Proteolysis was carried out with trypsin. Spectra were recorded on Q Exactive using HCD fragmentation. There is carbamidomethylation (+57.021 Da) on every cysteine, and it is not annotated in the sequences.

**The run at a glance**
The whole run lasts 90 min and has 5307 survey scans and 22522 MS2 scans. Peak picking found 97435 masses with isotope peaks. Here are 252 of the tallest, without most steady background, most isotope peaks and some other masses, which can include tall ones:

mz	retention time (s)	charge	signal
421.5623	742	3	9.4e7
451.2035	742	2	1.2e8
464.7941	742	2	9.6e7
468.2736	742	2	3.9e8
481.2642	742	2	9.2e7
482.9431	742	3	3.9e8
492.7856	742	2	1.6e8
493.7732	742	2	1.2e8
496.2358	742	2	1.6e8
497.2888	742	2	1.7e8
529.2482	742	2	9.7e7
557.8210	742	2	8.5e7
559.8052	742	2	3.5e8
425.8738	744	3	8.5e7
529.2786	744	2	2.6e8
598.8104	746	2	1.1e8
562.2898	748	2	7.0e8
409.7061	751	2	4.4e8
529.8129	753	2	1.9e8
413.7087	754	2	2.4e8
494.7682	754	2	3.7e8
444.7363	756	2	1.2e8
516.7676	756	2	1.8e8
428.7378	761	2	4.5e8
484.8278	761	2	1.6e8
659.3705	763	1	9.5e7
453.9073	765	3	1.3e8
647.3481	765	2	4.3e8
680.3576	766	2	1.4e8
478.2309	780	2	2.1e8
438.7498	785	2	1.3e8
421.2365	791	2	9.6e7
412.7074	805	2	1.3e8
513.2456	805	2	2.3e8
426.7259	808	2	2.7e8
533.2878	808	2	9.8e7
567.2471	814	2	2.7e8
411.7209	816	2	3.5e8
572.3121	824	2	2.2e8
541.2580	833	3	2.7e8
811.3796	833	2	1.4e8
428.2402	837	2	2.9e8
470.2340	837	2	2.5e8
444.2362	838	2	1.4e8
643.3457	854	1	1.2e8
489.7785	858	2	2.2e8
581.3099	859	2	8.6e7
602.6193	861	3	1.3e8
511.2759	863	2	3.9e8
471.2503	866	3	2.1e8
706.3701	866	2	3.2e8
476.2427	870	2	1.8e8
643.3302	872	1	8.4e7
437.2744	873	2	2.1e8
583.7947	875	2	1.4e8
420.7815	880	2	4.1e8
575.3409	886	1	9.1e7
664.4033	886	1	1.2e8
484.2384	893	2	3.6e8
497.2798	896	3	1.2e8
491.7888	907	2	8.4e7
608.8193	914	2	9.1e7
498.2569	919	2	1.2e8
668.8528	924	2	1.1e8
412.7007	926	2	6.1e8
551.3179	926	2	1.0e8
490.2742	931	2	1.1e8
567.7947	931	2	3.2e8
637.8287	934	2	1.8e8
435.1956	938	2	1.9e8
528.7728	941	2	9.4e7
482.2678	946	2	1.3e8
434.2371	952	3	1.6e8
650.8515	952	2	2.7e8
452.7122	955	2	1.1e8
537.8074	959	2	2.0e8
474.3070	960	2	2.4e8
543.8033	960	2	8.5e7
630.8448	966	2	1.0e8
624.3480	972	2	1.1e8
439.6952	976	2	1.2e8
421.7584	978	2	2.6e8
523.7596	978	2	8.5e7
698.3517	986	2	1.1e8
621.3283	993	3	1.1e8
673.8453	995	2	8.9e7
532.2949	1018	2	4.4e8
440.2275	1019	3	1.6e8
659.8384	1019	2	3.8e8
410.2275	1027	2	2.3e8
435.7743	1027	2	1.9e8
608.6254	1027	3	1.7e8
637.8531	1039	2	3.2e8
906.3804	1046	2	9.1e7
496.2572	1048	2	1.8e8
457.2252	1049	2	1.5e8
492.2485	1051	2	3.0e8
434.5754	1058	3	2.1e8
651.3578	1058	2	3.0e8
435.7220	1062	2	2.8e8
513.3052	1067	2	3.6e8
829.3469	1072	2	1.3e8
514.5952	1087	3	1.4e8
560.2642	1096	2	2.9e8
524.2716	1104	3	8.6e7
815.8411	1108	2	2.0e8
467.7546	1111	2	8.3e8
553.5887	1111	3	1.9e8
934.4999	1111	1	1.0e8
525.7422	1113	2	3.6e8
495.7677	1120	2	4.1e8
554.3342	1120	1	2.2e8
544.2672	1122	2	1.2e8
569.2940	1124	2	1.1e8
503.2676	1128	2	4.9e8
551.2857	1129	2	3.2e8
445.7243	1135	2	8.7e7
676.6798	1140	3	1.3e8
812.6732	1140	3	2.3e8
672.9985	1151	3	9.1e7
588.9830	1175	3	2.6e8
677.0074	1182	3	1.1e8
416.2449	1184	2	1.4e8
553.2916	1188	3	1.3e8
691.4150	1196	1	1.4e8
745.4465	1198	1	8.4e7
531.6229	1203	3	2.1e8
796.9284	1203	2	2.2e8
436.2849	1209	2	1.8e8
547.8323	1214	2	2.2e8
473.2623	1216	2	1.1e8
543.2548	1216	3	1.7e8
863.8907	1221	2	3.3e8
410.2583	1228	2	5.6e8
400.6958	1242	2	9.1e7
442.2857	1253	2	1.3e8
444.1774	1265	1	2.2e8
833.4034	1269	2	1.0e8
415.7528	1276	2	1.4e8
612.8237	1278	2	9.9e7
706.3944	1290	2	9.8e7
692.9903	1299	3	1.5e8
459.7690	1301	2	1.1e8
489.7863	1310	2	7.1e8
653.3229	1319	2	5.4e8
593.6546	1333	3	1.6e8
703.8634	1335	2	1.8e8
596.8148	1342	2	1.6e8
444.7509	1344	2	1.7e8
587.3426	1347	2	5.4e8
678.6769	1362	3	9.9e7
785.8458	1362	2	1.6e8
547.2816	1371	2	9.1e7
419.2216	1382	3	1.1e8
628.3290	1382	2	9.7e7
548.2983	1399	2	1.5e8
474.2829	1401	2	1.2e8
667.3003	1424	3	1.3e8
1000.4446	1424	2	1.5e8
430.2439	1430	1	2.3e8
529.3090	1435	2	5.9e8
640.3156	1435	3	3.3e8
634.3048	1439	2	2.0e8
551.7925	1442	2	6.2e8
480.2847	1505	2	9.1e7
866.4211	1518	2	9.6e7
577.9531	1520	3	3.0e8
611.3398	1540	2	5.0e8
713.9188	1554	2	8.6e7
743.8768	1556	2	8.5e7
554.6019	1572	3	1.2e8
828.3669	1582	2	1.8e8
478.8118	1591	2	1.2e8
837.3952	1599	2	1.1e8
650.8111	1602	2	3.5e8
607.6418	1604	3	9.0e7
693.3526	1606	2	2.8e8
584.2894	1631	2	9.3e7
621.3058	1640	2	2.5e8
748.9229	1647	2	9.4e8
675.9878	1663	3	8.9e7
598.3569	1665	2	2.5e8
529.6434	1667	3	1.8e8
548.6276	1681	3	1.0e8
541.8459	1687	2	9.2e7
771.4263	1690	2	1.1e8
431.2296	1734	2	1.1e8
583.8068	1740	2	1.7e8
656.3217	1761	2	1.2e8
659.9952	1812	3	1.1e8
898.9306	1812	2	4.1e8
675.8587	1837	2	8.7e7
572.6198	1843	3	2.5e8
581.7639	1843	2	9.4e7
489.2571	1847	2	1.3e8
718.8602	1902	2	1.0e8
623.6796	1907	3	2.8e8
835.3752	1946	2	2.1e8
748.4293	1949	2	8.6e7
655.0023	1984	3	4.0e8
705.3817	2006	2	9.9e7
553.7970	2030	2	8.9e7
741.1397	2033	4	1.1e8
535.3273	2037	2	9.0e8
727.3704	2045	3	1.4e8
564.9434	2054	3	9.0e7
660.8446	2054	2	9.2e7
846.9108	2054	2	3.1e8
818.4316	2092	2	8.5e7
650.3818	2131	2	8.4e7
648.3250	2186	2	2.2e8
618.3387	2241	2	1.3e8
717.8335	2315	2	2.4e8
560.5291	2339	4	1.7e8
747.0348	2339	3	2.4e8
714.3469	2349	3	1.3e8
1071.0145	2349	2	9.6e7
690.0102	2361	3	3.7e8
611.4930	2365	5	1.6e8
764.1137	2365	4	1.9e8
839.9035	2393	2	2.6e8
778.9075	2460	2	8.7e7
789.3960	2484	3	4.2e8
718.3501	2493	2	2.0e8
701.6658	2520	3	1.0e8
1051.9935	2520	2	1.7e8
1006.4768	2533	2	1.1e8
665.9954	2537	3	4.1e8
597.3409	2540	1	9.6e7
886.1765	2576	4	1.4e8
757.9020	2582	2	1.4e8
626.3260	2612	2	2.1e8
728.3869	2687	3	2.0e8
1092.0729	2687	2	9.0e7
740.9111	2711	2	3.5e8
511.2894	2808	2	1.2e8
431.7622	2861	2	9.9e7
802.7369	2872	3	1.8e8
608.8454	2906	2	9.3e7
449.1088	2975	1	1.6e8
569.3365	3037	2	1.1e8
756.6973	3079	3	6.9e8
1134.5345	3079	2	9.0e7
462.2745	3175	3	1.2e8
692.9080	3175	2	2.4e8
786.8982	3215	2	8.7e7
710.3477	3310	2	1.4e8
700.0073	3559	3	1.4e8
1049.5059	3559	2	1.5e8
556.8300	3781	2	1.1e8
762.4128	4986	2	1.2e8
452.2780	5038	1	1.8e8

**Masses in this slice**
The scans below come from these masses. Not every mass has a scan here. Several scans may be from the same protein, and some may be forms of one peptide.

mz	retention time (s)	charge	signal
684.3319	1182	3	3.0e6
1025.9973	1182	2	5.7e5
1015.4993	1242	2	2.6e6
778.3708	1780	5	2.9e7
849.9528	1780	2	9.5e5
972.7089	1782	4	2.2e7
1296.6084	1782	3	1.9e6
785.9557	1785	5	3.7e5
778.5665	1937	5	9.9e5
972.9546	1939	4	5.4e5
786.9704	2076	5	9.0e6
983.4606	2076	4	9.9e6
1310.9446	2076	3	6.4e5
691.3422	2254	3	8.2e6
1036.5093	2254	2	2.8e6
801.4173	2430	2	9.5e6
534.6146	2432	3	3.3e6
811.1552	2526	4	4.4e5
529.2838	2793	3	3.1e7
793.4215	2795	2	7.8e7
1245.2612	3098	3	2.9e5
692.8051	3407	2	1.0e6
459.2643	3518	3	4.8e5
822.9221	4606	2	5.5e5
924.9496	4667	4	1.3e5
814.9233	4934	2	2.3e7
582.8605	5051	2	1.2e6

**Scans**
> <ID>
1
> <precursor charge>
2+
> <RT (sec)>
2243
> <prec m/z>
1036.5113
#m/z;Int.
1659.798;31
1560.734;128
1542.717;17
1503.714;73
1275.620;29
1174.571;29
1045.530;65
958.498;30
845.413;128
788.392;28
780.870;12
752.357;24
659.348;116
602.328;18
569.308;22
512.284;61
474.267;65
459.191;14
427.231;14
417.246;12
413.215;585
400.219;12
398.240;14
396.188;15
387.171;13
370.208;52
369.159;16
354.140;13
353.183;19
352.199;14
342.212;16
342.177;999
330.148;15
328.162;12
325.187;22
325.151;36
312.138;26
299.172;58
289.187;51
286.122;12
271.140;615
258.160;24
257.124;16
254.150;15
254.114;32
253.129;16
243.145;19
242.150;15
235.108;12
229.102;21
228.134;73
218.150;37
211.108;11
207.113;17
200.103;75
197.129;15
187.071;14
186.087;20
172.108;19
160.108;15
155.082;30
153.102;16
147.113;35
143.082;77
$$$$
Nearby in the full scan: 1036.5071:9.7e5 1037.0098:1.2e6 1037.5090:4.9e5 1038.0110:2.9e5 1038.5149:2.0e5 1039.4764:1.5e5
Ion assignments: {"147.11": "y(1) +K", "218.15": "y(2) +A", "289.19": "y(3) +A", "417.25": "y(4) +Q", "474.27": "y(5) +G", "602.33": "y(6) +Q", "659.35": "y(7) +G", "788.39": "y(8) +E", "845.41": "y(9) +G", "958.50": "y(10) +L", "1045.53": "y(11) +S", "1174.57": "y(12) +E", "1275.62": "y(13) +T", "1503.71": "y(15) +PM", "752.36": "y(15)++", "1560.73": "y(16) +G", "780.87": "y(16)++", "1659.80": "y(17) +V", "143.08": "b(1) +[Carbamyl]-V", "271.14": "b(2) +Q", "342.18": "b(3) +A", "413.22": "b(4) +A", "512.28": "b(5) +V", "569.31": "b(6) +G", "400.22": "y(4)-NH3", "1542.72": "y(16)-H2O", "253.13": "b(2)-H2O", "254.11": "b(2)-NH3", "325.15": "b(3)-NH3", "396.19": "b(4)-NH3", "243.15": "a(2)", "155.08": "int(GP)", "172.11": "int(QA-CO)", "186.09": "int(GQ)", "187.07": "int(GE)", "200.10": "int(QA)", "228.13": "int(AVG)", "229.10": "int(PM)", "242.15": "int(AAV)", "254.15": "int(VGP)", "257.12": "int(GQA)", "286.12": "int(GPM)", "299.17": "int(AAVG)", "312.14": "int(PMT-H2O)", "325.19": "int(AVGP)", "328.16": "int(GQAA)", "330.15": "int(PMT)", "370.21": "int(QAAV)", "387.17": "int(GPMT)", "459.19": "int(PMTE)"}
Peptide: [Carbamyl]-VQAAVGPMTESLGEGQGQAAK
Conf.: highly likely

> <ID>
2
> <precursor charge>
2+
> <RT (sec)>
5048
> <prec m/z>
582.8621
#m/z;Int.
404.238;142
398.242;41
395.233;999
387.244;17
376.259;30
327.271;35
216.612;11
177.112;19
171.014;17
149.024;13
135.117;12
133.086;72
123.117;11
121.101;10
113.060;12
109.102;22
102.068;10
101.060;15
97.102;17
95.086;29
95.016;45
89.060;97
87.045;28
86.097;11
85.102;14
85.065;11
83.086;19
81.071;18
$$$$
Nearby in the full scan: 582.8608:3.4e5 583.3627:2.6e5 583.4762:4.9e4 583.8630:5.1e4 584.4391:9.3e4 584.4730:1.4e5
Ion assignments: nothing assigned
Peptide: unidentified

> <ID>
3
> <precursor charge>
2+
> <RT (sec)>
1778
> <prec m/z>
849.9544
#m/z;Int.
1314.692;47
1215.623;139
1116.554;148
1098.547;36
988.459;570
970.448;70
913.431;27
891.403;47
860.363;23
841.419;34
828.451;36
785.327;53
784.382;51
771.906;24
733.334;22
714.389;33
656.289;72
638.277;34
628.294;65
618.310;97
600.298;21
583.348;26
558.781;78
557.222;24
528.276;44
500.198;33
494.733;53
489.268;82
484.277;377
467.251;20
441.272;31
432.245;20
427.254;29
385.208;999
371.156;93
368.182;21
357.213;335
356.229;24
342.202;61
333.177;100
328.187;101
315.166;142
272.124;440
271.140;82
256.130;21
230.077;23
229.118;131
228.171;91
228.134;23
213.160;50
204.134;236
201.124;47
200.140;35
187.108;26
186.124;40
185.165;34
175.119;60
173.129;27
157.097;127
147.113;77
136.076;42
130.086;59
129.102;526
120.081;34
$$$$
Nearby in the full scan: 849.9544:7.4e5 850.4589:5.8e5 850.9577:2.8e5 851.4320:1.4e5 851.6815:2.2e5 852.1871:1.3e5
Ion assignments: {"147.11": "y(1) +K", "204.13": "y(2) +G", "333.18": "y(3) +E", "432.25": "y(4) +V", "489.27": "y(5) +G", "618.31": "y(6) +E", "733.33": "y(7) +D", "891.40": "y(9) +GT", "988.46": "y(10) +P", "494.73": "y(10)++", "1116.55": "y(11) +K", "558.78": "y(11)++", "1215.62": "y(12) +V", "1314.69": "y(13) +V", "714.39": "y(14)++ +L", "771.91": "y(15)++ +D", "157.10": "b(1) +[Carbamyl]-I", "272.12": "b(2) +D", "385.21": "b(3) +L", "484.28": "b(4) +V", "583.35": "b(5) +V", "130.09": "y(1)-NH3", "186.12": "y(2)-H2O", "187.11": "y(2)-NH3", "315.17": "y(3)-H2O", "600.30": "y(6)-H2O", "970.45": "y(10)-H2O", "1098.55": "y(11)-H2O", "129.10": "a(1)", "357.21": "a(3)", "185.17": "int(LV-CO)", "201.12": "int(DL-CO)", "213.16": "int(LV)", "228.17": "int(VK)", "229.12": "int(DL)", "256.13": "int(PGT)", "328.19": "int(DLV)", "371.16": "int(PGTD)", "427.25": "int(DLVV)", "500.20": "int(PGTDE)", "557.22": "int(PGTDEG)"}
Peptide: [Carbamyl]-IDLVVKPGTDEGVEGK
Conf.: highly likely

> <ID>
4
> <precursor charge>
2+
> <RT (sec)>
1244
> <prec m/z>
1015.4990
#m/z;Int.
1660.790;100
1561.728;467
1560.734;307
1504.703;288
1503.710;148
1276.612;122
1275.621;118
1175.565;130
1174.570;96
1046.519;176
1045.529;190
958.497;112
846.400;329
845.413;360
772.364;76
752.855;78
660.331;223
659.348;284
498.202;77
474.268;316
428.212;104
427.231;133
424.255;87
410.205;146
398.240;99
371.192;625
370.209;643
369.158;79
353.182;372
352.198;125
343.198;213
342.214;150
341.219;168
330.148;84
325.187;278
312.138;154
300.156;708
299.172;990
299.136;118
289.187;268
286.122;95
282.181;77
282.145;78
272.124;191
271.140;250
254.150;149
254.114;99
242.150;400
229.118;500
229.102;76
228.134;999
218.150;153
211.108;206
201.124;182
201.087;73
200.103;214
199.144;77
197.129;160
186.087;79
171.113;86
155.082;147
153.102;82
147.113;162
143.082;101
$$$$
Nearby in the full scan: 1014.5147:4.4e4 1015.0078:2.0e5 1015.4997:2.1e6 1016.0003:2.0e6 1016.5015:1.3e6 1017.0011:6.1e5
Ion assignments: nothing assigned
Peptide: none found

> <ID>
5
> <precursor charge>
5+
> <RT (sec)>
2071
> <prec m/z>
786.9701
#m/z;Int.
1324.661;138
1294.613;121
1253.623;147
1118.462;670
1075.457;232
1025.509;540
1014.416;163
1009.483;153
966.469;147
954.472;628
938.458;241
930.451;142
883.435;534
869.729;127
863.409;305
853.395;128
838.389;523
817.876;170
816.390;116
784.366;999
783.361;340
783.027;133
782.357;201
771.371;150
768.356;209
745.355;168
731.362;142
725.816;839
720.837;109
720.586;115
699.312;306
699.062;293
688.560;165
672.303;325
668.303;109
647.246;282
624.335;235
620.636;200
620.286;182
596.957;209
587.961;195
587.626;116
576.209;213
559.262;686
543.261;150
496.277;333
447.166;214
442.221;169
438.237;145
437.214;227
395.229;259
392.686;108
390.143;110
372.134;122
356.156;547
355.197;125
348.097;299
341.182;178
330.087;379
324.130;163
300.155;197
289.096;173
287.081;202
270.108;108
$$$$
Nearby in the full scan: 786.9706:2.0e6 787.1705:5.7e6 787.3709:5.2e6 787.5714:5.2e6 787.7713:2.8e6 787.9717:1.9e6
Ion assignments: {"395.23": "y(3) +FTK", "496.28": "y(4) +T", "624.34": "y(5) +Q", "784.37": "y(6) +C", "392.69": "y(6)++", "883.44": "y(7) +V", "442.22": "y(7)++", "954.47": "y(8) +A", "1025.51": "y(9) +A", "1253.62": "y(11) +DI", "1324.66": "y(12) +A", "731.36": "y(13)++ +H", "1294.61": "y(23)++", "938.46": "y(25)+++ +PK", "348.10": "b(3) +[Carbamyl]-GSC", "447.17": "b(4) +V", "576.21": "b(5) +E", "647.25": "b(6) +A", "1118.46": "b(10)", "672.30": "b(12)++ +PK", "720.84": "b(13)++ +P", "863.41": "b(16)++ +DGL", "869.73": "b(23)+++", "330.09": "b(3)-H2O", "783.36": "parent-H2O^5", "270.11": "int(PDG)", "289.10": "int(CQ)", "300.16": "int(VEA)", "324.13": "int(HAD)", "341.18": "int(KPD)", "372.13": "int(CQT-H2O)", "390.14": "int(CQT)", "437.21": "int(DIHA)", "438.24": "int(KPDP)"}
Peptide: [Carbamyl]-GSCVEAMKPDPKPDGLSEHYDIHADIAAVCQTFTK
Conf.: highly likely

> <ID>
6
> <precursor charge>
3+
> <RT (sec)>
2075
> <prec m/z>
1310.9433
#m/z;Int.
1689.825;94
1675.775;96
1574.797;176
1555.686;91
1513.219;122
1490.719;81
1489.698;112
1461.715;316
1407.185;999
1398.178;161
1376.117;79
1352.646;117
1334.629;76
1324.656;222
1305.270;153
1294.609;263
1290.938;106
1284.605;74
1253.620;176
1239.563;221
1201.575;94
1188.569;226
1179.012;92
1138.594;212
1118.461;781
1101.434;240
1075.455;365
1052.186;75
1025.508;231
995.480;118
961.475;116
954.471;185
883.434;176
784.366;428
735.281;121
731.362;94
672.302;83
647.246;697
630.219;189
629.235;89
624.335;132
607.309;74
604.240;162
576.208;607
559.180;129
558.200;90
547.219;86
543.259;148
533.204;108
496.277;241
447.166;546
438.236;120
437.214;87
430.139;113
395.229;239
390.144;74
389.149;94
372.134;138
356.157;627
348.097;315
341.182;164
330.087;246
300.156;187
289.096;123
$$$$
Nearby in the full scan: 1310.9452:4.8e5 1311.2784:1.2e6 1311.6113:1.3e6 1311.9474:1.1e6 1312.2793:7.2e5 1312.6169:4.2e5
Same neutral mass as scan 5, at another charge and at about the same time. The peaks in common include scan 5's y(6), y(7), y(8), y(9), y(11), y(12), y(13)++ and y(23)++.
Ion assignments: {"395.23": "y(3) +FTK", "496.28": "y(4) +T", "624.34": "y(5) +Q", "784.37": "y(6) +C", "883.43": "y(7) +V", "954.47": "y(8) +A", "1025.51": "y(9) +A", "1138.59": "y(10) +I", "1253.62": "y(11) +D", "1324.66": "y(12) +A", "1461.72": "y(13) +H", "731.36": "y(13)++", "1574.80": "y(14) +I", "1689.83": "y(15) +D", "995.48": "y(17)++ +HY", "1188.57": "y(21)++", "1294.61": "y(23)++ +PD", "1407.19": "y(25)++ +PK", "1513.22": "y(27)++ +PD", "348.10": "b(3) +[Carbamyl]-GSC", "447.17": "b(4) +V", "576.21": "b(5) +E", "647.25": "b(6) +A", "1118.46": "b(10)", "672.30": "b(12)++ +PK", "1555.69": "b(14) +PD", "1179.01": "b(21)++", "607.31": "y(5)-NH3", "1398.18": "y(25)-H2O++", "330.09": "b(3)-H2O", "558.20": "b(5)-H2O", "629.24": "b(6)-H2O", "1101.43": "b(10)-NH3", "1305.27": "parent-NH3+++", "289.10": "int(CQ)", "300.16": "int(VEA)", "341.18": "int(KPD)", "372.13": "int(CQT-H2O)", "389.15": "int(CVE)", "390.14": "int(CQT)", "437.21": "int(DIHA)", "438.24": "int(KPDP)"}
Peptide: [Carbamyl]-GSCVEAMKPDPKPDGLSEHYDIHADIAAVCQTFTK
Conf.: more likely than not

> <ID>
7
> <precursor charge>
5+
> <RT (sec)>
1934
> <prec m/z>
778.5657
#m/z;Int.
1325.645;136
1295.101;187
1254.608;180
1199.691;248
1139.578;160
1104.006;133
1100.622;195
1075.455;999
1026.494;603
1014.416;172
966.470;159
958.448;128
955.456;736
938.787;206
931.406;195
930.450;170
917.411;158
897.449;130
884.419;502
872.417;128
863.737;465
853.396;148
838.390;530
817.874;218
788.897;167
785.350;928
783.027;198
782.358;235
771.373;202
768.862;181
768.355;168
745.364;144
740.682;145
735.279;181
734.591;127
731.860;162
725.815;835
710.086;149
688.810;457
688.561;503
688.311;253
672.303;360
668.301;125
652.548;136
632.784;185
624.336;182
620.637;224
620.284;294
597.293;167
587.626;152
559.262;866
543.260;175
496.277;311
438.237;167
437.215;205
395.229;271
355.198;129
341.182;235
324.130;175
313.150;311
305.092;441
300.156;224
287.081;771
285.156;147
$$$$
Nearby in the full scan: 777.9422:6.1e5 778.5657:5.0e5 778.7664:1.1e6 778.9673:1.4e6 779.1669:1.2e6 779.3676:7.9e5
Ion assignments: {"395.23": "y(3) +FTK", "496.28": "y(4) +T", "785.35": "y(6) +CQ[Deamidated]", "884.42": "y(7) +V", "955.46": "y(8) +A", "1026.49": "y(9) +A", "1139.58": "y(10) +I", "1254.61": "y(11) +D", "1325.65": "y(12) +A", "731.86": "y(13)++ +H", "1104.01": "y(19)++", "1295.10": "y(23)++", "863.74": "y(23)+++", "938.79": "y(25)+++ +PK", "305.09": "b(3) +GSC", "735.28": "b(7)", "1075.46": "b(10) +KPD", "917.41": "b(25)+++", "287.08": "b(3)-H2O", "300.16": "int(VEA)", "324.13": "int(HAD)", "341.18": "int(KPD)", "437.22": "int(DIHA)", "438.24": "int(KPDP)"}
Peptide: GSCVEAMKPDPKPDGLSEHYDIHADIAAVCQ[Deamidated]TFTK
Conf.: highly likely

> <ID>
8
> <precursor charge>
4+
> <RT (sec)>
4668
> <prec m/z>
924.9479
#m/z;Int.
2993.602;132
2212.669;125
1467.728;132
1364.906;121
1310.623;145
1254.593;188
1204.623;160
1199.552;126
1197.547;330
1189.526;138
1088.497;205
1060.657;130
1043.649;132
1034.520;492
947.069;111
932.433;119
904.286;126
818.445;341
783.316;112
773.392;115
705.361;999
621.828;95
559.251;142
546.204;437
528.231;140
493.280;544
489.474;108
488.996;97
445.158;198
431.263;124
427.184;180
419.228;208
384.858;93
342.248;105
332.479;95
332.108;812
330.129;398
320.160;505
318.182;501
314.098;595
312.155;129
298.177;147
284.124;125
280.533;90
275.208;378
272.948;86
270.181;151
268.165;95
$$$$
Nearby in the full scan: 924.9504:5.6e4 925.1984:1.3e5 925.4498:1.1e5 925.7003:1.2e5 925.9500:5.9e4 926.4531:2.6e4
Ion assignments: {"275.21": "y(2) +KK", "493.28": "y(4) +SM", "705.36": "y(6) +PD", "818.45": "y(7) +L", "1034.52": "y(9) +SE", "1204.62": "y(11) +GI", "932.43": "y(16)++", "1197.55": "y(21)++", "1310.62": "y(23)++ +LI", "330.13": "b(3) +DVD", "445.16": "b(4) +D", "546.20": "b(5) +T", "314.10": "int(DDT-H2O)", "318.18": "int(AFV)", "320.16": "int(TAF)", "332.11": "int(DDT)", "419.23": "int(TAFV)", "431.26": "int(AFVL)", "559.25": "int(PDSMK)"}
Peptide: DVDDTLTAFVLIAMQEAHTFCNGISELPDSMKK
Conf.: highly likely

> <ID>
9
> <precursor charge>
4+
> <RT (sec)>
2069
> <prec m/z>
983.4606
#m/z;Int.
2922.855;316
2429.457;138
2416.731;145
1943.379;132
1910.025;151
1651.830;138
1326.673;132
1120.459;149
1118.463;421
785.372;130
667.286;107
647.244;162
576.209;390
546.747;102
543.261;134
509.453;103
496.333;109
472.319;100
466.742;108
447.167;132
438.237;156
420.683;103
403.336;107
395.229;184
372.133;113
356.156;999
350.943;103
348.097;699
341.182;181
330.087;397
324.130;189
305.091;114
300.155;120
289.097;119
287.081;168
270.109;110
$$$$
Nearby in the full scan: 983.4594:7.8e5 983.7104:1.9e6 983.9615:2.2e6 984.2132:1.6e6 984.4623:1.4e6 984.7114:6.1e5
Ion assignments: {"395.23": "y(3) +FTK", "348.10": "b(3) +[Carbamyl]-GSC", "447.17": "b(4) +V", "576.21": "b(5) +E", "647.24": "b(6) +A", "1118.46": "b(10)", "330.09": "b(3)-H2O", "270.11": "int(PDG)", "300.16": "int(VEA)", "324.13": "int(HAD)", "341.18": "int(KPD)", "438.24": "int(KPDP)"}
Peptide: [Carbamyl]-GSCVEAMKPDPKPDGLSEHYDIHADIAAVCQTFTK
Conf.: about even

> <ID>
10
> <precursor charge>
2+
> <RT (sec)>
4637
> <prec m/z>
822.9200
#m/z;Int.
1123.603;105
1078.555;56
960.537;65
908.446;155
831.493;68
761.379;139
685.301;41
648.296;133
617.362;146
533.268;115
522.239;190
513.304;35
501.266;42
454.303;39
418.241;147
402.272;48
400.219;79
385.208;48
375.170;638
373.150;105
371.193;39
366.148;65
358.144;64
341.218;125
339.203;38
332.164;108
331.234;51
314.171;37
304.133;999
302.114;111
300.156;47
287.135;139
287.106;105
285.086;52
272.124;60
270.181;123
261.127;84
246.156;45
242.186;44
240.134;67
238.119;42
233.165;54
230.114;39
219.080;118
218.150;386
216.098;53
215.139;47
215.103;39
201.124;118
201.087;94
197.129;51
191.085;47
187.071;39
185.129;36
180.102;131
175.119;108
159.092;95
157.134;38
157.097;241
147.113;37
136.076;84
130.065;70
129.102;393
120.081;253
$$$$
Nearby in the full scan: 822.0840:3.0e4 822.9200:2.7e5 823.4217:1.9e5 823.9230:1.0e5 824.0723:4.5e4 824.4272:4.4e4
Ion assignments: {"218.15": "y(2) +KA", "331.23": "y(3) +I", "402.27": "y(4) +A", "617.36": "y(6) +SQ", "831.49": "y(8) +TI", "960.54": "y(9) +E", "1123.60": "y(10) +Y", "157.10": "b(1) +[Carbamyl]-L", "304.13": "b(2) +M[Oxidation]", "375.17": "b(3) +A", "522.24": "b(4) +F", "685.30": "b(5) +Y", "201.12": "y(2)-NH3", "513.30": "y(5)-NH3", "240.13": "b(2)-CH4SO", "129.10": "a(1)", "157.13": "int(AI-CO)", "185.13": "int(AI)", "191.09": "int(M[Oxidation]A-CO)", "197.13": "int(TI-H2O)", "215.14": "int(TI)", "216.10": "int(SQ)", "219.08": "int(M[Oxidation]A)", "242.19": "int(IK)", "287.14": "int(SQA)", "366.15": "int(M[Oxidation]AF)", "400.22": "int(ISQA)", "120.08": "imm F", "136.08": "imm Y"}
Peptide: [Carbamyl]-LM[Oxidation]AFYETISQAIKA
Conf.: highly likely

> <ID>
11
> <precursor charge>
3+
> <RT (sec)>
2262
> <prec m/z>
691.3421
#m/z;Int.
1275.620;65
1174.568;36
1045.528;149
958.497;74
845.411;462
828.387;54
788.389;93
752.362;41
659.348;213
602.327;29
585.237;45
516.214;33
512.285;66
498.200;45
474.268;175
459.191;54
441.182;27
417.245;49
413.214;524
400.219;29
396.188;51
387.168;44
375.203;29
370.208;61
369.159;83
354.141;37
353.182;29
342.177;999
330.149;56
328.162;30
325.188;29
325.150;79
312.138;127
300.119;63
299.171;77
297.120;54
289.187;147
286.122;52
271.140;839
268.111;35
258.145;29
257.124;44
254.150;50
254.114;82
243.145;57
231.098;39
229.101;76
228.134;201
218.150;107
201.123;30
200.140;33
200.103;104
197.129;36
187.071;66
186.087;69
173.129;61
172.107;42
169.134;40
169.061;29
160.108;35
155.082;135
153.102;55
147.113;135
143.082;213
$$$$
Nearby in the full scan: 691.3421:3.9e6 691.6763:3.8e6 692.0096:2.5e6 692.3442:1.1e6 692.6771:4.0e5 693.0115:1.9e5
The same neutral mass as scan 1, at another charge and at about the same time. Shared peaks include that scan's y(7), y(8), y(9), y(10), y(11), y(12), y(13) and y(15)++.
Ion assignments: {"147.11": "y(1) +K", "218.15": "y(2) +A", "289.19": "y(3) +A", "417.25": "y(4) +Q", "474.27": "y(5) +G", "602.33": "y(6) +Q", "659.35": "y(7) +G", "788.39": "y(8) +E", "845.41": "y(9) +G", "958.50": "y(10) +L", "1045.53": "y(11) +S", "1174.57": "y(12) +E", "1275.62": "y(13) +T", "752.36": "y(15)++ +PM", "143.08": "b(1) +[Carbamyl]-V", "271.14": "b(2) +Q", "342.18": "b(3) +A", "413.21": "b(4) +A", "512.29": "b(5) +V", "200.14": "y(2)-H2O", "201.12": "y(2)-NH3", "400.22": "y(4)-NH3", "828.39": "y(9)-NH3", "254.11": "b(2)-NH3", "325.15": "b(3)-NH3", "396.19": "b(4)-NH3", "243.15": "a(2)", "155.08": "int(GP)", "169.06": "int(GE-H2O)", "172.11": "int(QA-CO)", "186.09": "int(GQ)", "187.07": "int(GE)", "200.10": "int(QA)", "228.13": "int(AVG)", "229.10": "int(PM)", "231.10": "int(TE)", "254.15": "int(VGP)", "257.12": "int(GQA)", "258.15": "int(SLG)", "286.12": "int(GPM)", "299.17": "int(AAVG)", "312.14": "int(PMT-H2O)", "325.19": "int(AVGP)", "328.16": "int(GQAA)", "330.15": "int(PMT)", "370.21": "int(QAAV)", "387.17": "int(GPMT)", "459.19": "int(PMTE)"}
Peptide: [Carbamyl]-VQAAVGPMTESLGEGQGQAAK
Conf.: highly likely

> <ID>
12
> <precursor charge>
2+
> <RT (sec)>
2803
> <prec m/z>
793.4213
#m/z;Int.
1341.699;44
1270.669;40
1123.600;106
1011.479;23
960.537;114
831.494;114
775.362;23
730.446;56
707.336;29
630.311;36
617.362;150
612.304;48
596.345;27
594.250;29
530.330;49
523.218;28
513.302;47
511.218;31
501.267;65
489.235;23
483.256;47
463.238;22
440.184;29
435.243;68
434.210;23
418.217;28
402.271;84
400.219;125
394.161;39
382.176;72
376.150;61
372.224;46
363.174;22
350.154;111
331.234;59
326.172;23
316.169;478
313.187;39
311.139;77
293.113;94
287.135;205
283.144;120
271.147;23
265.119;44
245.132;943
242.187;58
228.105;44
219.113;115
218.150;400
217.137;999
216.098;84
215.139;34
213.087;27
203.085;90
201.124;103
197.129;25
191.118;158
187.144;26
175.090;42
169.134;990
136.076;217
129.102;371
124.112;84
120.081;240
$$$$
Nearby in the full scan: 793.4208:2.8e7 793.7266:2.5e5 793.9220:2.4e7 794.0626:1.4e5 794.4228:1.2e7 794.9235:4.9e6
Against scan 10, this peptide measures about 59.00 Da lighter. Recurring here: that scan's y(2), y(3), y(4), y(6), y(8), y(9) and y(10). Shifted by that mass: that scan's b(2) to 245.13, b(3) to 316.17, b(4) to 463.24.
Ion assignments: {"218.15": "y(2) +KA", "331.23": "y(3) +I", "402.27": "y(4) +A", "530.33": "y(5) +Q", "617.36": "y(6) +S", "730.45": "y(7) +I", "831.49": "y(8) +T", "960.54": "y(9) +E", "1123.60": "y(10) +Y", "1270.67": "y(11) +F", "1341.70": "y(12) +A", "245.13": "b(2) +LM", "316.17": "b(3) +A", "463.24": "b(4) +F", "201.12": "y(2)-NH3", "513.30": "y(5)-NH3", "217.14": "a(2)", "435.24": "a(4)", "175.09": "int(MA-CO)", "187.14": "int(TI-CO)", "191.12": "int(AF-CO)", "197.13": "int(TI-H2O)", "203.09": "int(MA)", "215.14": "int(TI)", "216.10": "int(SQ)", "219.11": "int(AF)", "242.19": "int(IK)", "265.12": "int(YE-CO)", "283.14": "int(FY-CO)", "287.14": "int(SQA)", "293.11": "int(YE)", "311.14": "int(FY)", "313.19": "int(QAI)", "350.15": "int(MAF)", "376.15": "int(YET-H2O)", "382.18": "int(AFY)", "394.16": "int(YET)", "400.22": "int(ISQA)", "440.18": "int(FYE)", "511.22": "int(AFYE)", "120.08": "imm F", "136.08": "imm Y"}
Peptide: LMAFYETISQAIKA
Conf.: almost certain

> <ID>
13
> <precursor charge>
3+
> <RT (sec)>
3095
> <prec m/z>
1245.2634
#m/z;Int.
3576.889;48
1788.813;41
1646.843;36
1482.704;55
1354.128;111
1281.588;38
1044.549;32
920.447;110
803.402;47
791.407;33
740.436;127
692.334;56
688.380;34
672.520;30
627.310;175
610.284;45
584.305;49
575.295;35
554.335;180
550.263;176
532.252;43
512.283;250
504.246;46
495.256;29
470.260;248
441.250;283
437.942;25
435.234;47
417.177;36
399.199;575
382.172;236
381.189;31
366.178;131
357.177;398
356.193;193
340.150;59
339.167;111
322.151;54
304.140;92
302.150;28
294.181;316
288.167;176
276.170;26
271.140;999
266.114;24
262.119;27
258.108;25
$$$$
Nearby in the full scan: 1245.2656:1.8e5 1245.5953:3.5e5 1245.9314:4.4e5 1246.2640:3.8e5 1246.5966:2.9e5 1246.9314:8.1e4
Ion assignments: {"294.18": "y(2) +FK", "441.25": "y(3) +F", "554.34": "y(4) +L", "740.44": "y(6) +SV", "1354.13": "y(24)++", "271.14": "b(2) +[Carbamyl]-NI", "399.20": "b(3) +Q", "512.28": "b(4) +L", "627.31": "b(5) +D", "276.17": "y(2)-H2O", "381.19": "b(3)-H2O", "382.17": "b(3)-NH3", "495.26": "b(4)-NH3", "610.28": "b(5)-NH3", "258.11": "int(DAA)", "302.15": "int(FPG)", "304.14": "int(PSH-H2O)", "322.15": "int(PSH)", "357.18": "int(QLD)", "366.18": "int(HLD)", "417.18": "int(DFPG)", "435.23": "int(PSHL)", "470.26": "int(IQLD)", "504.25": "int(QLDF)", "550.26": "int(PSHLD)", "575.30": "int(PGVPSH)"}
Peptide: [Carbamyl]-NIQLDFPGVPSHLDAAVECPKGECNSDSVLFFK
Conf.: less likely

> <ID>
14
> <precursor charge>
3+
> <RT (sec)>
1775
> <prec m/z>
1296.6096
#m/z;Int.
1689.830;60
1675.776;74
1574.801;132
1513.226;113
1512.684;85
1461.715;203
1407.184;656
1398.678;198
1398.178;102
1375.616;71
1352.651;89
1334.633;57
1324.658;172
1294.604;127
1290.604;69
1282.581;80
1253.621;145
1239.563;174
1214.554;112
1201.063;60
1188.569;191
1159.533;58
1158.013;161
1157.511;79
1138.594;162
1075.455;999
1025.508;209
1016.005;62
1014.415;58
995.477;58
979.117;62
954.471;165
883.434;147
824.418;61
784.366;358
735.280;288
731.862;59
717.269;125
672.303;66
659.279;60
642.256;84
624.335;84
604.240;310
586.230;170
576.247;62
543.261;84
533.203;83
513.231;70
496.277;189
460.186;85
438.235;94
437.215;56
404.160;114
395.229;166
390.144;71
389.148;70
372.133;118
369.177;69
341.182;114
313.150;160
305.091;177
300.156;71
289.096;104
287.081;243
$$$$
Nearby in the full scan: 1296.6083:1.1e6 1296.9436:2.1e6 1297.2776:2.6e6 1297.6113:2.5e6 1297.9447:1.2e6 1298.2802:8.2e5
Against scan 7, the neutral mass is about 0.99 Da lighter. Shared peaks include scan 7's b(3), b(7), b(10), y(3) and y(4). Shifted by that mass: scan 7's y(6) to 784.37, y(7) to 883.43, y(8) to 954.47, y(9) to 1025.51, y(10) to 1138.59.
Ion assignments: {"395.23": "y(3) +FTK", "496.28": "y(4) +T", "624.34": "y(5) +Q", "784.37": "y(6) +C", "883.43": "y(7) +V", "954.47": "y(8) +A", "1025.51": "y(9) +A", "1138.59": "y(10) +I", "1253.62": "y(11) +D", "1324.66": "y(12) +A", "1461.72": "y(13) +H", "1574.80": "y(14) +I", "1689.83": "y(15) +D", "995.48": "y(17)++ +HY", "1188.57": "y(21)++", "1294.60": "y(23)++ +PD", "1407.18": "y(25)++ +PK", "1513.23": "y(27)++ +PD", "305.09": "b(3) +GSC", "404.16": "b(4) +V", "533.20": "b(5) +E", "604.24": "b(6) +A", "735.28": "b(7) +M", "1075.46": "b(10) +KPD", "1512.68": "b(14)", "1157.51": "b(21)++", "1282.58": "b(23)++ +IH", "1375.62": "b(25)++ +AD", "1398.18": "y(25)-H2O++", "1398.68": "y(25)-NH3++", "287.08": "b(3)-H2O", "586.23": "b(6)-H2O", "717.27": "b(7)-H2O", "576.25": "a(6)", "1290.60": "parent-H2O+++", "289.10": "int(CQ)", "300.16": "int(VEA)", "341.18": "int(KPD)", "372.13": "int(CQT-H2O)", "389.15": "int(CVE)", "390.14": "int(CQT)", "437.22": "int(DIHA)", "438.24": "int(KPDP)", "460.19": "int(CVEA)", "1158.01": "b(21)++ isotope"}
Peptide: GSCVEAMKPDPKPDGLSEHYDIHADIAAVCQTFTK
Conf.: almost certain

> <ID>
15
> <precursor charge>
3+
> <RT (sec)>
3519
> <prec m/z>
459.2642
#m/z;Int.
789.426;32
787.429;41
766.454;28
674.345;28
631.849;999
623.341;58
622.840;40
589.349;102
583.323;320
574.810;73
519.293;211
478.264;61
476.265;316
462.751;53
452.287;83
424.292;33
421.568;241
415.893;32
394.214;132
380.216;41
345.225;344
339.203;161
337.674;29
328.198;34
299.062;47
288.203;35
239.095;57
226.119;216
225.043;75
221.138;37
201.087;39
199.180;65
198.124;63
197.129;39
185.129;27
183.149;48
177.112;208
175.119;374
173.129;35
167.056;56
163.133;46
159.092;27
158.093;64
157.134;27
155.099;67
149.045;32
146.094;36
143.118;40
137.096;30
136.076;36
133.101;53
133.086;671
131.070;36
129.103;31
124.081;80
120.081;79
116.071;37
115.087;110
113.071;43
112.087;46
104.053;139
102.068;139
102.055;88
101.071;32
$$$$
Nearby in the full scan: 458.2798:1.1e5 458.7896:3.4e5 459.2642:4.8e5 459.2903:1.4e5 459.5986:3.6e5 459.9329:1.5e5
Ion assignments: {"175.12": "y(1) +R", "345.23": "y(3) +VA", "476.27": "y(4) +M", "623.34": "y(5) +F", "158.09": "y(1)-NH3", "328.20": "y(3)-NH3", "104.05": "imm M", "112.09": "imm R-NH3", "120.08": "imm F"}
Peptide: DSKLVPIFMVAR
Conf.: about even

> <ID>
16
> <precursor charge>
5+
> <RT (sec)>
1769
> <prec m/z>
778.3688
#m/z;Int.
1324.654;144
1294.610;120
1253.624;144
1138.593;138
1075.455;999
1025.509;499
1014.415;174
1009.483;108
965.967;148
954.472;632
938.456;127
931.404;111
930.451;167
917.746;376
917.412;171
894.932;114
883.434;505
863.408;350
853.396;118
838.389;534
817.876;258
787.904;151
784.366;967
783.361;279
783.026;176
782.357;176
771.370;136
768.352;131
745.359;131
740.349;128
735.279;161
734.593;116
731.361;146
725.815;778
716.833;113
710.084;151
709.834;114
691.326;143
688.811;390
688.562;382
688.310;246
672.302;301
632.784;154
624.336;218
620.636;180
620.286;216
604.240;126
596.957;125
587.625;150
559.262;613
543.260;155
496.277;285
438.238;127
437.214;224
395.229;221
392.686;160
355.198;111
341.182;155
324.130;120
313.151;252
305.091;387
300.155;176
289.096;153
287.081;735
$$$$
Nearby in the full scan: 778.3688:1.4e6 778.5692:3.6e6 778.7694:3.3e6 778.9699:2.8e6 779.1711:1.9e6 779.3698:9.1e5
Same neutral mass as scan 14, at another charge and at about the same time. Recurring here: that scan's y(6), y(7), y(8), y(9), y(10), y(11), y(12) and y(23)++.
Ion assignments: {"395.23": "y(3) +FTK", "496.28": "y(4) +T", "624.34": "y(5) +Q", "784.37": "y(6) +C", "392.69": "y(6)++", "883.43": "y(7) +V", "954.47": "y(8) +A", "1025.51": "y(9) +A", "1138.59": "y(10) +I", "1253.62": "y(11) +D", "1324.65": "y(12) +A", "731.36": "y(13)++ +H", "787.90": "y(14)++ +I", "1294.61": "y(23)++", "863.41": "y(23)+++", "938.46": "y(25)+++ +PK", "305.09": "b(3) +GSC", "604.24": "b(6) +VEA", "735.28": "b(7) +M", "1075.46": "b(10) +KPD", "917.41": "b(25)+++", "287.08": "b(3)-H2O", "289.10": "int(CQ)", "300.16": "int(VEA)", "324.13": "int(HAD)", "341.18": "int(KPD)", "437.21": "int(DIHA)", "438.24": "int(KPDP)", "917.75": "b(25)+++ isotope"}
Peptide: GSCVEAMKPDPKPDGLSEHYDIHADIAAVCQTFTK
Conf.: almost certain

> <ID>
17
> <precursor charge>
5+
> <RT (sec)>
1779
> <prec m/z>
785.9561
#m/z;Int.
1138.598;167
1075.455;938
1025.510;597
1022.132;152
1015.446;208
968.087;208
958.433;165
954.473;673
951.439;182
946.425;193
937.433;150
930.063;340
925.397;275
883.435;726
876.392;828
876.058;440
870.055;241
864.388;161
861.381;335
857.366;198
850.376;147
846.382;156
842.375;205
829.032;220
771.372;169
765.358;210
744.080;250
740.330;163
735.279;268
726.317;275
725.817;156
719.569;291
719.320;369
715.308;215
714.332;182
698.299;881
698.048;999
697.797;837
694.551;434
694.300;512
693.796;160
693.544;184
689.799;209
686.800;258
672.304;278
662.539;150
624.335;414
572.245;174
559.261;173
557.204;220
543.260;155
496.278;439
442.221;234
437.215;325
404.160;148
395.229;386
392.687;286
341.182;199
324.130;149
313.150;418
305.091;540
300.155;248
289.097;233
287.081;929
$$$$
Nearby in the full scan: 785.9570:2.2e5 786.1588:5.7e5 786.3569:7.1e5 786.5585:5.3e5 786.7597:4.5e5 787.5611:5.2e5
Ion assignments: nothing assigned
Peptide: unknown

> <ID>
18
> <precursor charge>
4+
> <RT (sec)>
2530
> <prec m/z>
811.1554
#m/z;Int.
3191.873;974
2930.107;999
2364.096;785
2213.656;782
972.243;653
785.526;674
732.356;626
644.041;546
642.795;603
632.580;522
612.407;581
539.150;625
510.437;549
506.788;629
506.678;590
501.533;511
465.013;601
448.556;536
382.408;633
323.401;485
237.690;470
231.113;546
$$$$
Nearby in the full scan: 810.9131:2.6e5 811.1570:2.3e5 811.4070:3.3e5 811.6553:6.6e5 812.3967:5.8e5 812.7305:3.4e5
Ion assignments: nothing assigned
Peptide: no reliable match

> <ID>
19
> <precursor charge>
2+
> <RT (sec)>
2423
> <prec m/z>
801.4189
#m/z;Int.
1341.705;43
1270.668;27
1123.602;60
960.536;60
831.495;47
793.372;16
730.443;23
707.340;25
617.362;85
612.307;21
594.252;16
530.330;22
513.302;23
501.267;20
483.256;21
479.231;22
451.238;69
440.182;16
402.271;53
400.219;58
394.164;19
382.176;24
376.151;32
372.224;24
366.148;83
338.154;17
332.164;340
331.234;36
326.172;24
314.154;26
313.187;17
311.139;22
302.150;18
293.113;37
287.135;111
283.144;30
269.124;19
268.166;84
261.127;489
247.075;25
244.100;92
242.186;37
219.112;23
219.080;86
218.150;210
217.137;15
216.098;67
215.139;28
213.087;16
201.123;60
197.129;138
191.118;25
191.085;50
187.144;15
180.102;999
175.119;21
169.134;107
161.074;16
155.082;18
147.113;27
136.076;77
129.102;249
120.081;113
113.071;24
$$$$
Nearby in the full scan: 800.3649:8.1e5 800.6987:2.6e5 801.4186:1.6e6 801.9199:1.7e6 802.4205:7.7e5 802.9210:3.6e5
Compared with scan 12, the neutral mass is about 16.00 Da heavier. The peaks in common include scan 12's y(5), y(6), y(7), y(8), y(9), y(10), y(11) and y(12). Shifted by that mass: scan 12's b(2) to 261.13, b(3) to 332.16, b(4) to 479.23.
Ion assignments: {"218.15": "y(2) +KA", "331.23": "y(3) +I", "402.27": "y(4) +A", "530.33": "y(5) +Q", "617.36": "y(6) +S", "730.44": "y(7) +I", "831.50": "y(8) +T", "960.54": "y(9) +E", "1123.60": "y(10) +Y", "1270.67": "y(11) +F", "1341.71": "y(12) +A", "261.13": "b(2) +LM[Oxidation]", "332.16": "b(3) +A", "479.23": "b(4) +F", "201.12": "y(2)-NH3", "513.30": "y(5)-NH3", "197.13": "b(2)-CH4SO", "268.17": "b(3)-CH4SO", "314.15": "b(3)-H2O", "707.34": "b(6)-CH4SO", "451.24": "a(4)", "269.12": "int(SQA-H2O)", "287.14": "int(SQA)", "313.19": "int(QAI)", "366.15": "int(M[Oxidation]AF)", "376.15": "int(YET-H2O)", "382.18": "int(AFY)", "394.16": "int(YET)", "400.22": "int(ISQA)", "440.18": "int(FYE)", "120.08": "imm F", "136.08": "imm Y"}
Peptide: LM[Oxidation]AFYETISQAIKA
Conf.: almost certain

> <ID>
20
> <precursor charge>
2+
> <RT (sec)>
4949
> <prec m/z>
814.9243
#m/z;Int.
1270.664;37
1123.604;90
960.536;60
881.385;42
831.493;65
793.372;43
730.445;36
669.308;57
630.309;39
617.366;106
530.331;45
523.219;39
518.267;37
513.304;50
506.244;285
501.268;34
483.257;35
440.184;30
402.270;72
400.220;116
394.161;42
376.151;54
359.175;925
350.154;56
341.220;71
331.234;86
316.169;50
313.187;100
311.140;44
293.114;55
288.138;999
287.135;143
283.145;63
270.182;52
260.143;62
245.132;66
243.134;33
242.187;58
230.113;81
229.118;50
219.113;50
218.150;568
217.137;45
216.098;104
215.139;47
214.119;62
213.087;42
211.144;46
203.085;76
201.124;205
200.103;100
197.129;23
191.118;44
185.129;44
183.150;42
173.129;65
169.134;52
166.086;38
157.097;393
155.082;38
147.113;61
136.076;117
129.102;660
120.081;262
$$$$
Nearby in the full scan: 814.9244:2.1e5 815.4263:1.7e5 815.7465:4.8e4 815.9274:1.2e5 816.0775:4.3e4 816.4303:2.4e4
Relative to scan 10, the neutral mass is about 15.99 Da lighter. The peaks in common include that scan's b(1), y(2), y(3), y(4), y(6), y(8), y(9) and y(10). Moved by the same mass: that scan's b(2) to 288.14, b(3) to 359.18, b(4) to 506.24, b(5) to 669.31.
Ion assignments: {"218.15": "y(2) +KA", "331.23": "y(3) +I", "402.27": "y(4) +A", "530.33": "y(5) +Q", "617.37": "y(6) +S", "730.45": "y(7) +I", "831.49": "y(8) +T", "960.54": "y(9) +E", "1123.60": "y(10) +Y", "1270.66": "y(11) +F", "157.10": "b(1) +[Carbamyl]-L", "288.14": "b(2) +M", "359.18": "b(3) +A", "506.24": "b(4) +F", "669.31": "b(5) +Y", "201.12": "y(2)-NH3", "513.30": "y(5)-NH3", "881.39": "b(7)-H2O", "129.10": "a(1)", "260.14": "a(2)", "185.13": "int(AI)", "191.12": "int(AF-CO)", "197.13": "int(TI-H2O)", "200.10": "int(QA)", "203.09": "int(MA)", "215.14": "int(TI)", "216.10": "int(SQ)", "219.11": "int(AF)", "242.19": "int(IK)", "283.15": "int(FY-CO)", "287.14": "int(SQA)", "293.11": "int(YE)", "311.14": "int(FY)", "313.19": "int(QAI)", "350.15": "int(MAF)", "376.15": "int(YET-H2O)", "394.16": "int(YET)", "400.22": "int(ISQA)", "440.18": "int(FYE)", "120.08": "imm F", "136.08": "imm Y"}
Peptide: [Carbamyl]-LMAFYETISQAIKA
Conf.: highly likely

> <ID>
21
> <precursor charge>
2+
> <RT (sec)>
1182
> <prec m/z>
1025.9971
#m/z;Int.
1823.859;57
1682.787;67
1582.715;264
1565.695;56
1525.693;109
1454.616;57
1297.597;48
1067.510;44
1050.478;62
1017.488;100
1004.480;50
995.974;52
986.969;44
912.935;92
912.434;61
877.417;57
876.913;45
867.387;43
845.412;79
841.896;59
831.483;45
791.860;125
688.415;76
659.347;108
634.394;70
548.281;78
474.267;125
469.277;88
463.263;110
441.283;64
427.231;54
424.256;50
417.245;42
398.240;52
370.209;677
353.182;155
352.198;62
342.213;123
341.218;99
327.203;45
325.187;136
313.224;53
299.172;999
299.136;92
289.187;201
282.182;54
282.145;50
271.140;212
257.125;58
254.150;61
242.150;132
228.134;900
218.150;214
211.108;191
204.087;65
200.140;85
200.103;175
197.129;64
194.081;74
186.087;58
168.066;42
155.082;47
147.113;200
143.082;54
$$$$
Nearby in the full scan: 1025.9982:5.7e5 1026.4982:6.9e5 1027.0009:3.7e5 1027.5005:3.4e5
Relative to scan 11, this peptide measures about 21.02 Da lighter. The peaks in common include that scan's y(1), y(2), y(3), y(4), y(5), y(7) and y(9).
Ion assignments: {"147.11": "y(1) +K", "218.15": "y(2) +A", "289.19": "y(3) +A", "417.25": "y(4) +Q", "474.27": "y(5) +G", "659.35": "y(7) +GQ", "845.41": "y(9) +GE", "1297.60": "y(13)", "1525.69": "y(15) +PM", "1582.72": "y(16) +G", "791.86": "y(16)++", "876.91": "y(18)++ +AV", "1823.86": "y(19) +A", "912.43": "y(19)++", "228.13": "b(2) +VQ", "299.17": "b(3) +A", "370.21": "b(4) +A", "469.28": "b(5) +V", "1565.70": "y(16)-NH3", "211.11": "b(2)-NH3", "282.15": "b(3)-NH3", "352.20": "b(4)-H2O", "353.18": "b(4)-NH3", "200.14": "a(2)", "342.21": "a(4)", "441.28": "a(5)", "1017.49": "parent-NH3++", "143.08": "int(AA)", "155.08": "int(GP)", "186.09": "int(GQ)", "200.10": "int(QA)", "242.15": "int(AAV)", "254.15": "int(VGP)", "257.13": "int(GQA)", "271.14": "int(QAA)", "325.19": "int(AVGP)", "877.42": "y(18)++ isotope", "912.94": "y(19)++ isotope"}
Peptide: VQAAVGPMTESLGEGQGQAAK + a sodium ion in place of a proton (+21.982 Da) (site open)
Conf.: highly likely

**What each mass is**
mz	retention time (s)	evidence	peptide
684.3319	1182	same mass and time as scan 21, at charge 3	VQAAVGPMTESLGEGQGQAAK and a sodium ion in place of a proton (+21.982 Da), position not fixed by the fragments
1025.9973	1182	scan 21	VQAAVGPMTESLGEGQGQAAK and a sodium ion in place of a proton (+21.982 Da), position not fixed by the fragments
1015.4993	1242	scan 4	no label
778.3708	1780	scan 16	GSCVEAMKPDPKPDGLSEHYDIHADIAAVCQTFTK
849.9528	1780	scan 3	[Carbamyl]-IDLVVKPGTDEGVEGK
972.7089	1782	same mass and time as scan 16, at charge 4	GSCVEAMKPDPKPDGLSEHYDIHADIAAVCQTFTK
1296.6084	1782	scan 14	GSCVEAMKPDPKPDGLSEHYDIHADIAAVCQTFTK
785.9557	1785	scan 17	no label
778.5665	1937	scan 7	GSCVEAMKPDPKPDGLSEHYDIHADIAAVCQ[Deamidated]TFTK
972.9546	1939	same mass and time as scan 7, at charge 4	GSCVEAMKPDPKPDGLSEHYDIHADIAAVCQ[Deamidated]TFTK
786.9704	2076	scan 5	[Carbamyl]-GSCVEAMKPDPKPDGLSEHYDIHADIAAVCQTFTK
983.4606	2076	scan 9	[Carbamyl]-GSCVEAMKPDPKPDGLSEHYDIHADIAAVCQTFTK (only a guess)
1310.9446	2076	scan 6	[Carbamyl]-GSCVEAMKPDPKPDGLSEHYDIHADIAAVCQTFTK (uncertain)
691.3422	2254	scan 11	[Carbamyl]-VQAAVGPMTESLGEGQGQAAK
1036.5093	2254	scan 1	[Carbamyl]-VQAAVGPMTESLGEGQGQAAK
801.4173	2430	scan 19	LM[Oxidation]AFYETISQAIKA
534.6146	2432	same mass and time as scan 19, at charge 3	LM[Oxidation]AFYETISQAIKA
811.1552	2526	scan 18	no label
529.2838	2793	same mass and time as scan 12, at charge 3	LMAFYETISQAIKA
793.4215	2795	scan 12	LMAFYETISQAIKA
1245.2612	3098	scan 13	[Carbamyl]-NIQLDFPGVPSHLDAAVECPKGECNSDSVLFFK (only a guess)
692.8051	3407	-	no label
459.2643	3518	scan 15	DSKLVPIFMVAR (only a guess)
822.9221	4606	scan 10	[Carbamyl]-LM[Oxidation]AFYETISQAIKA
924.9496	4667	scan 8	DVDDTLTAFVLIAMQEAHTFCNGISELPDSMKK
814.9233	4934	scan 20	[Carbamyl]-LMAFYETISQAIKA
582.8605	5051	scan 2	no label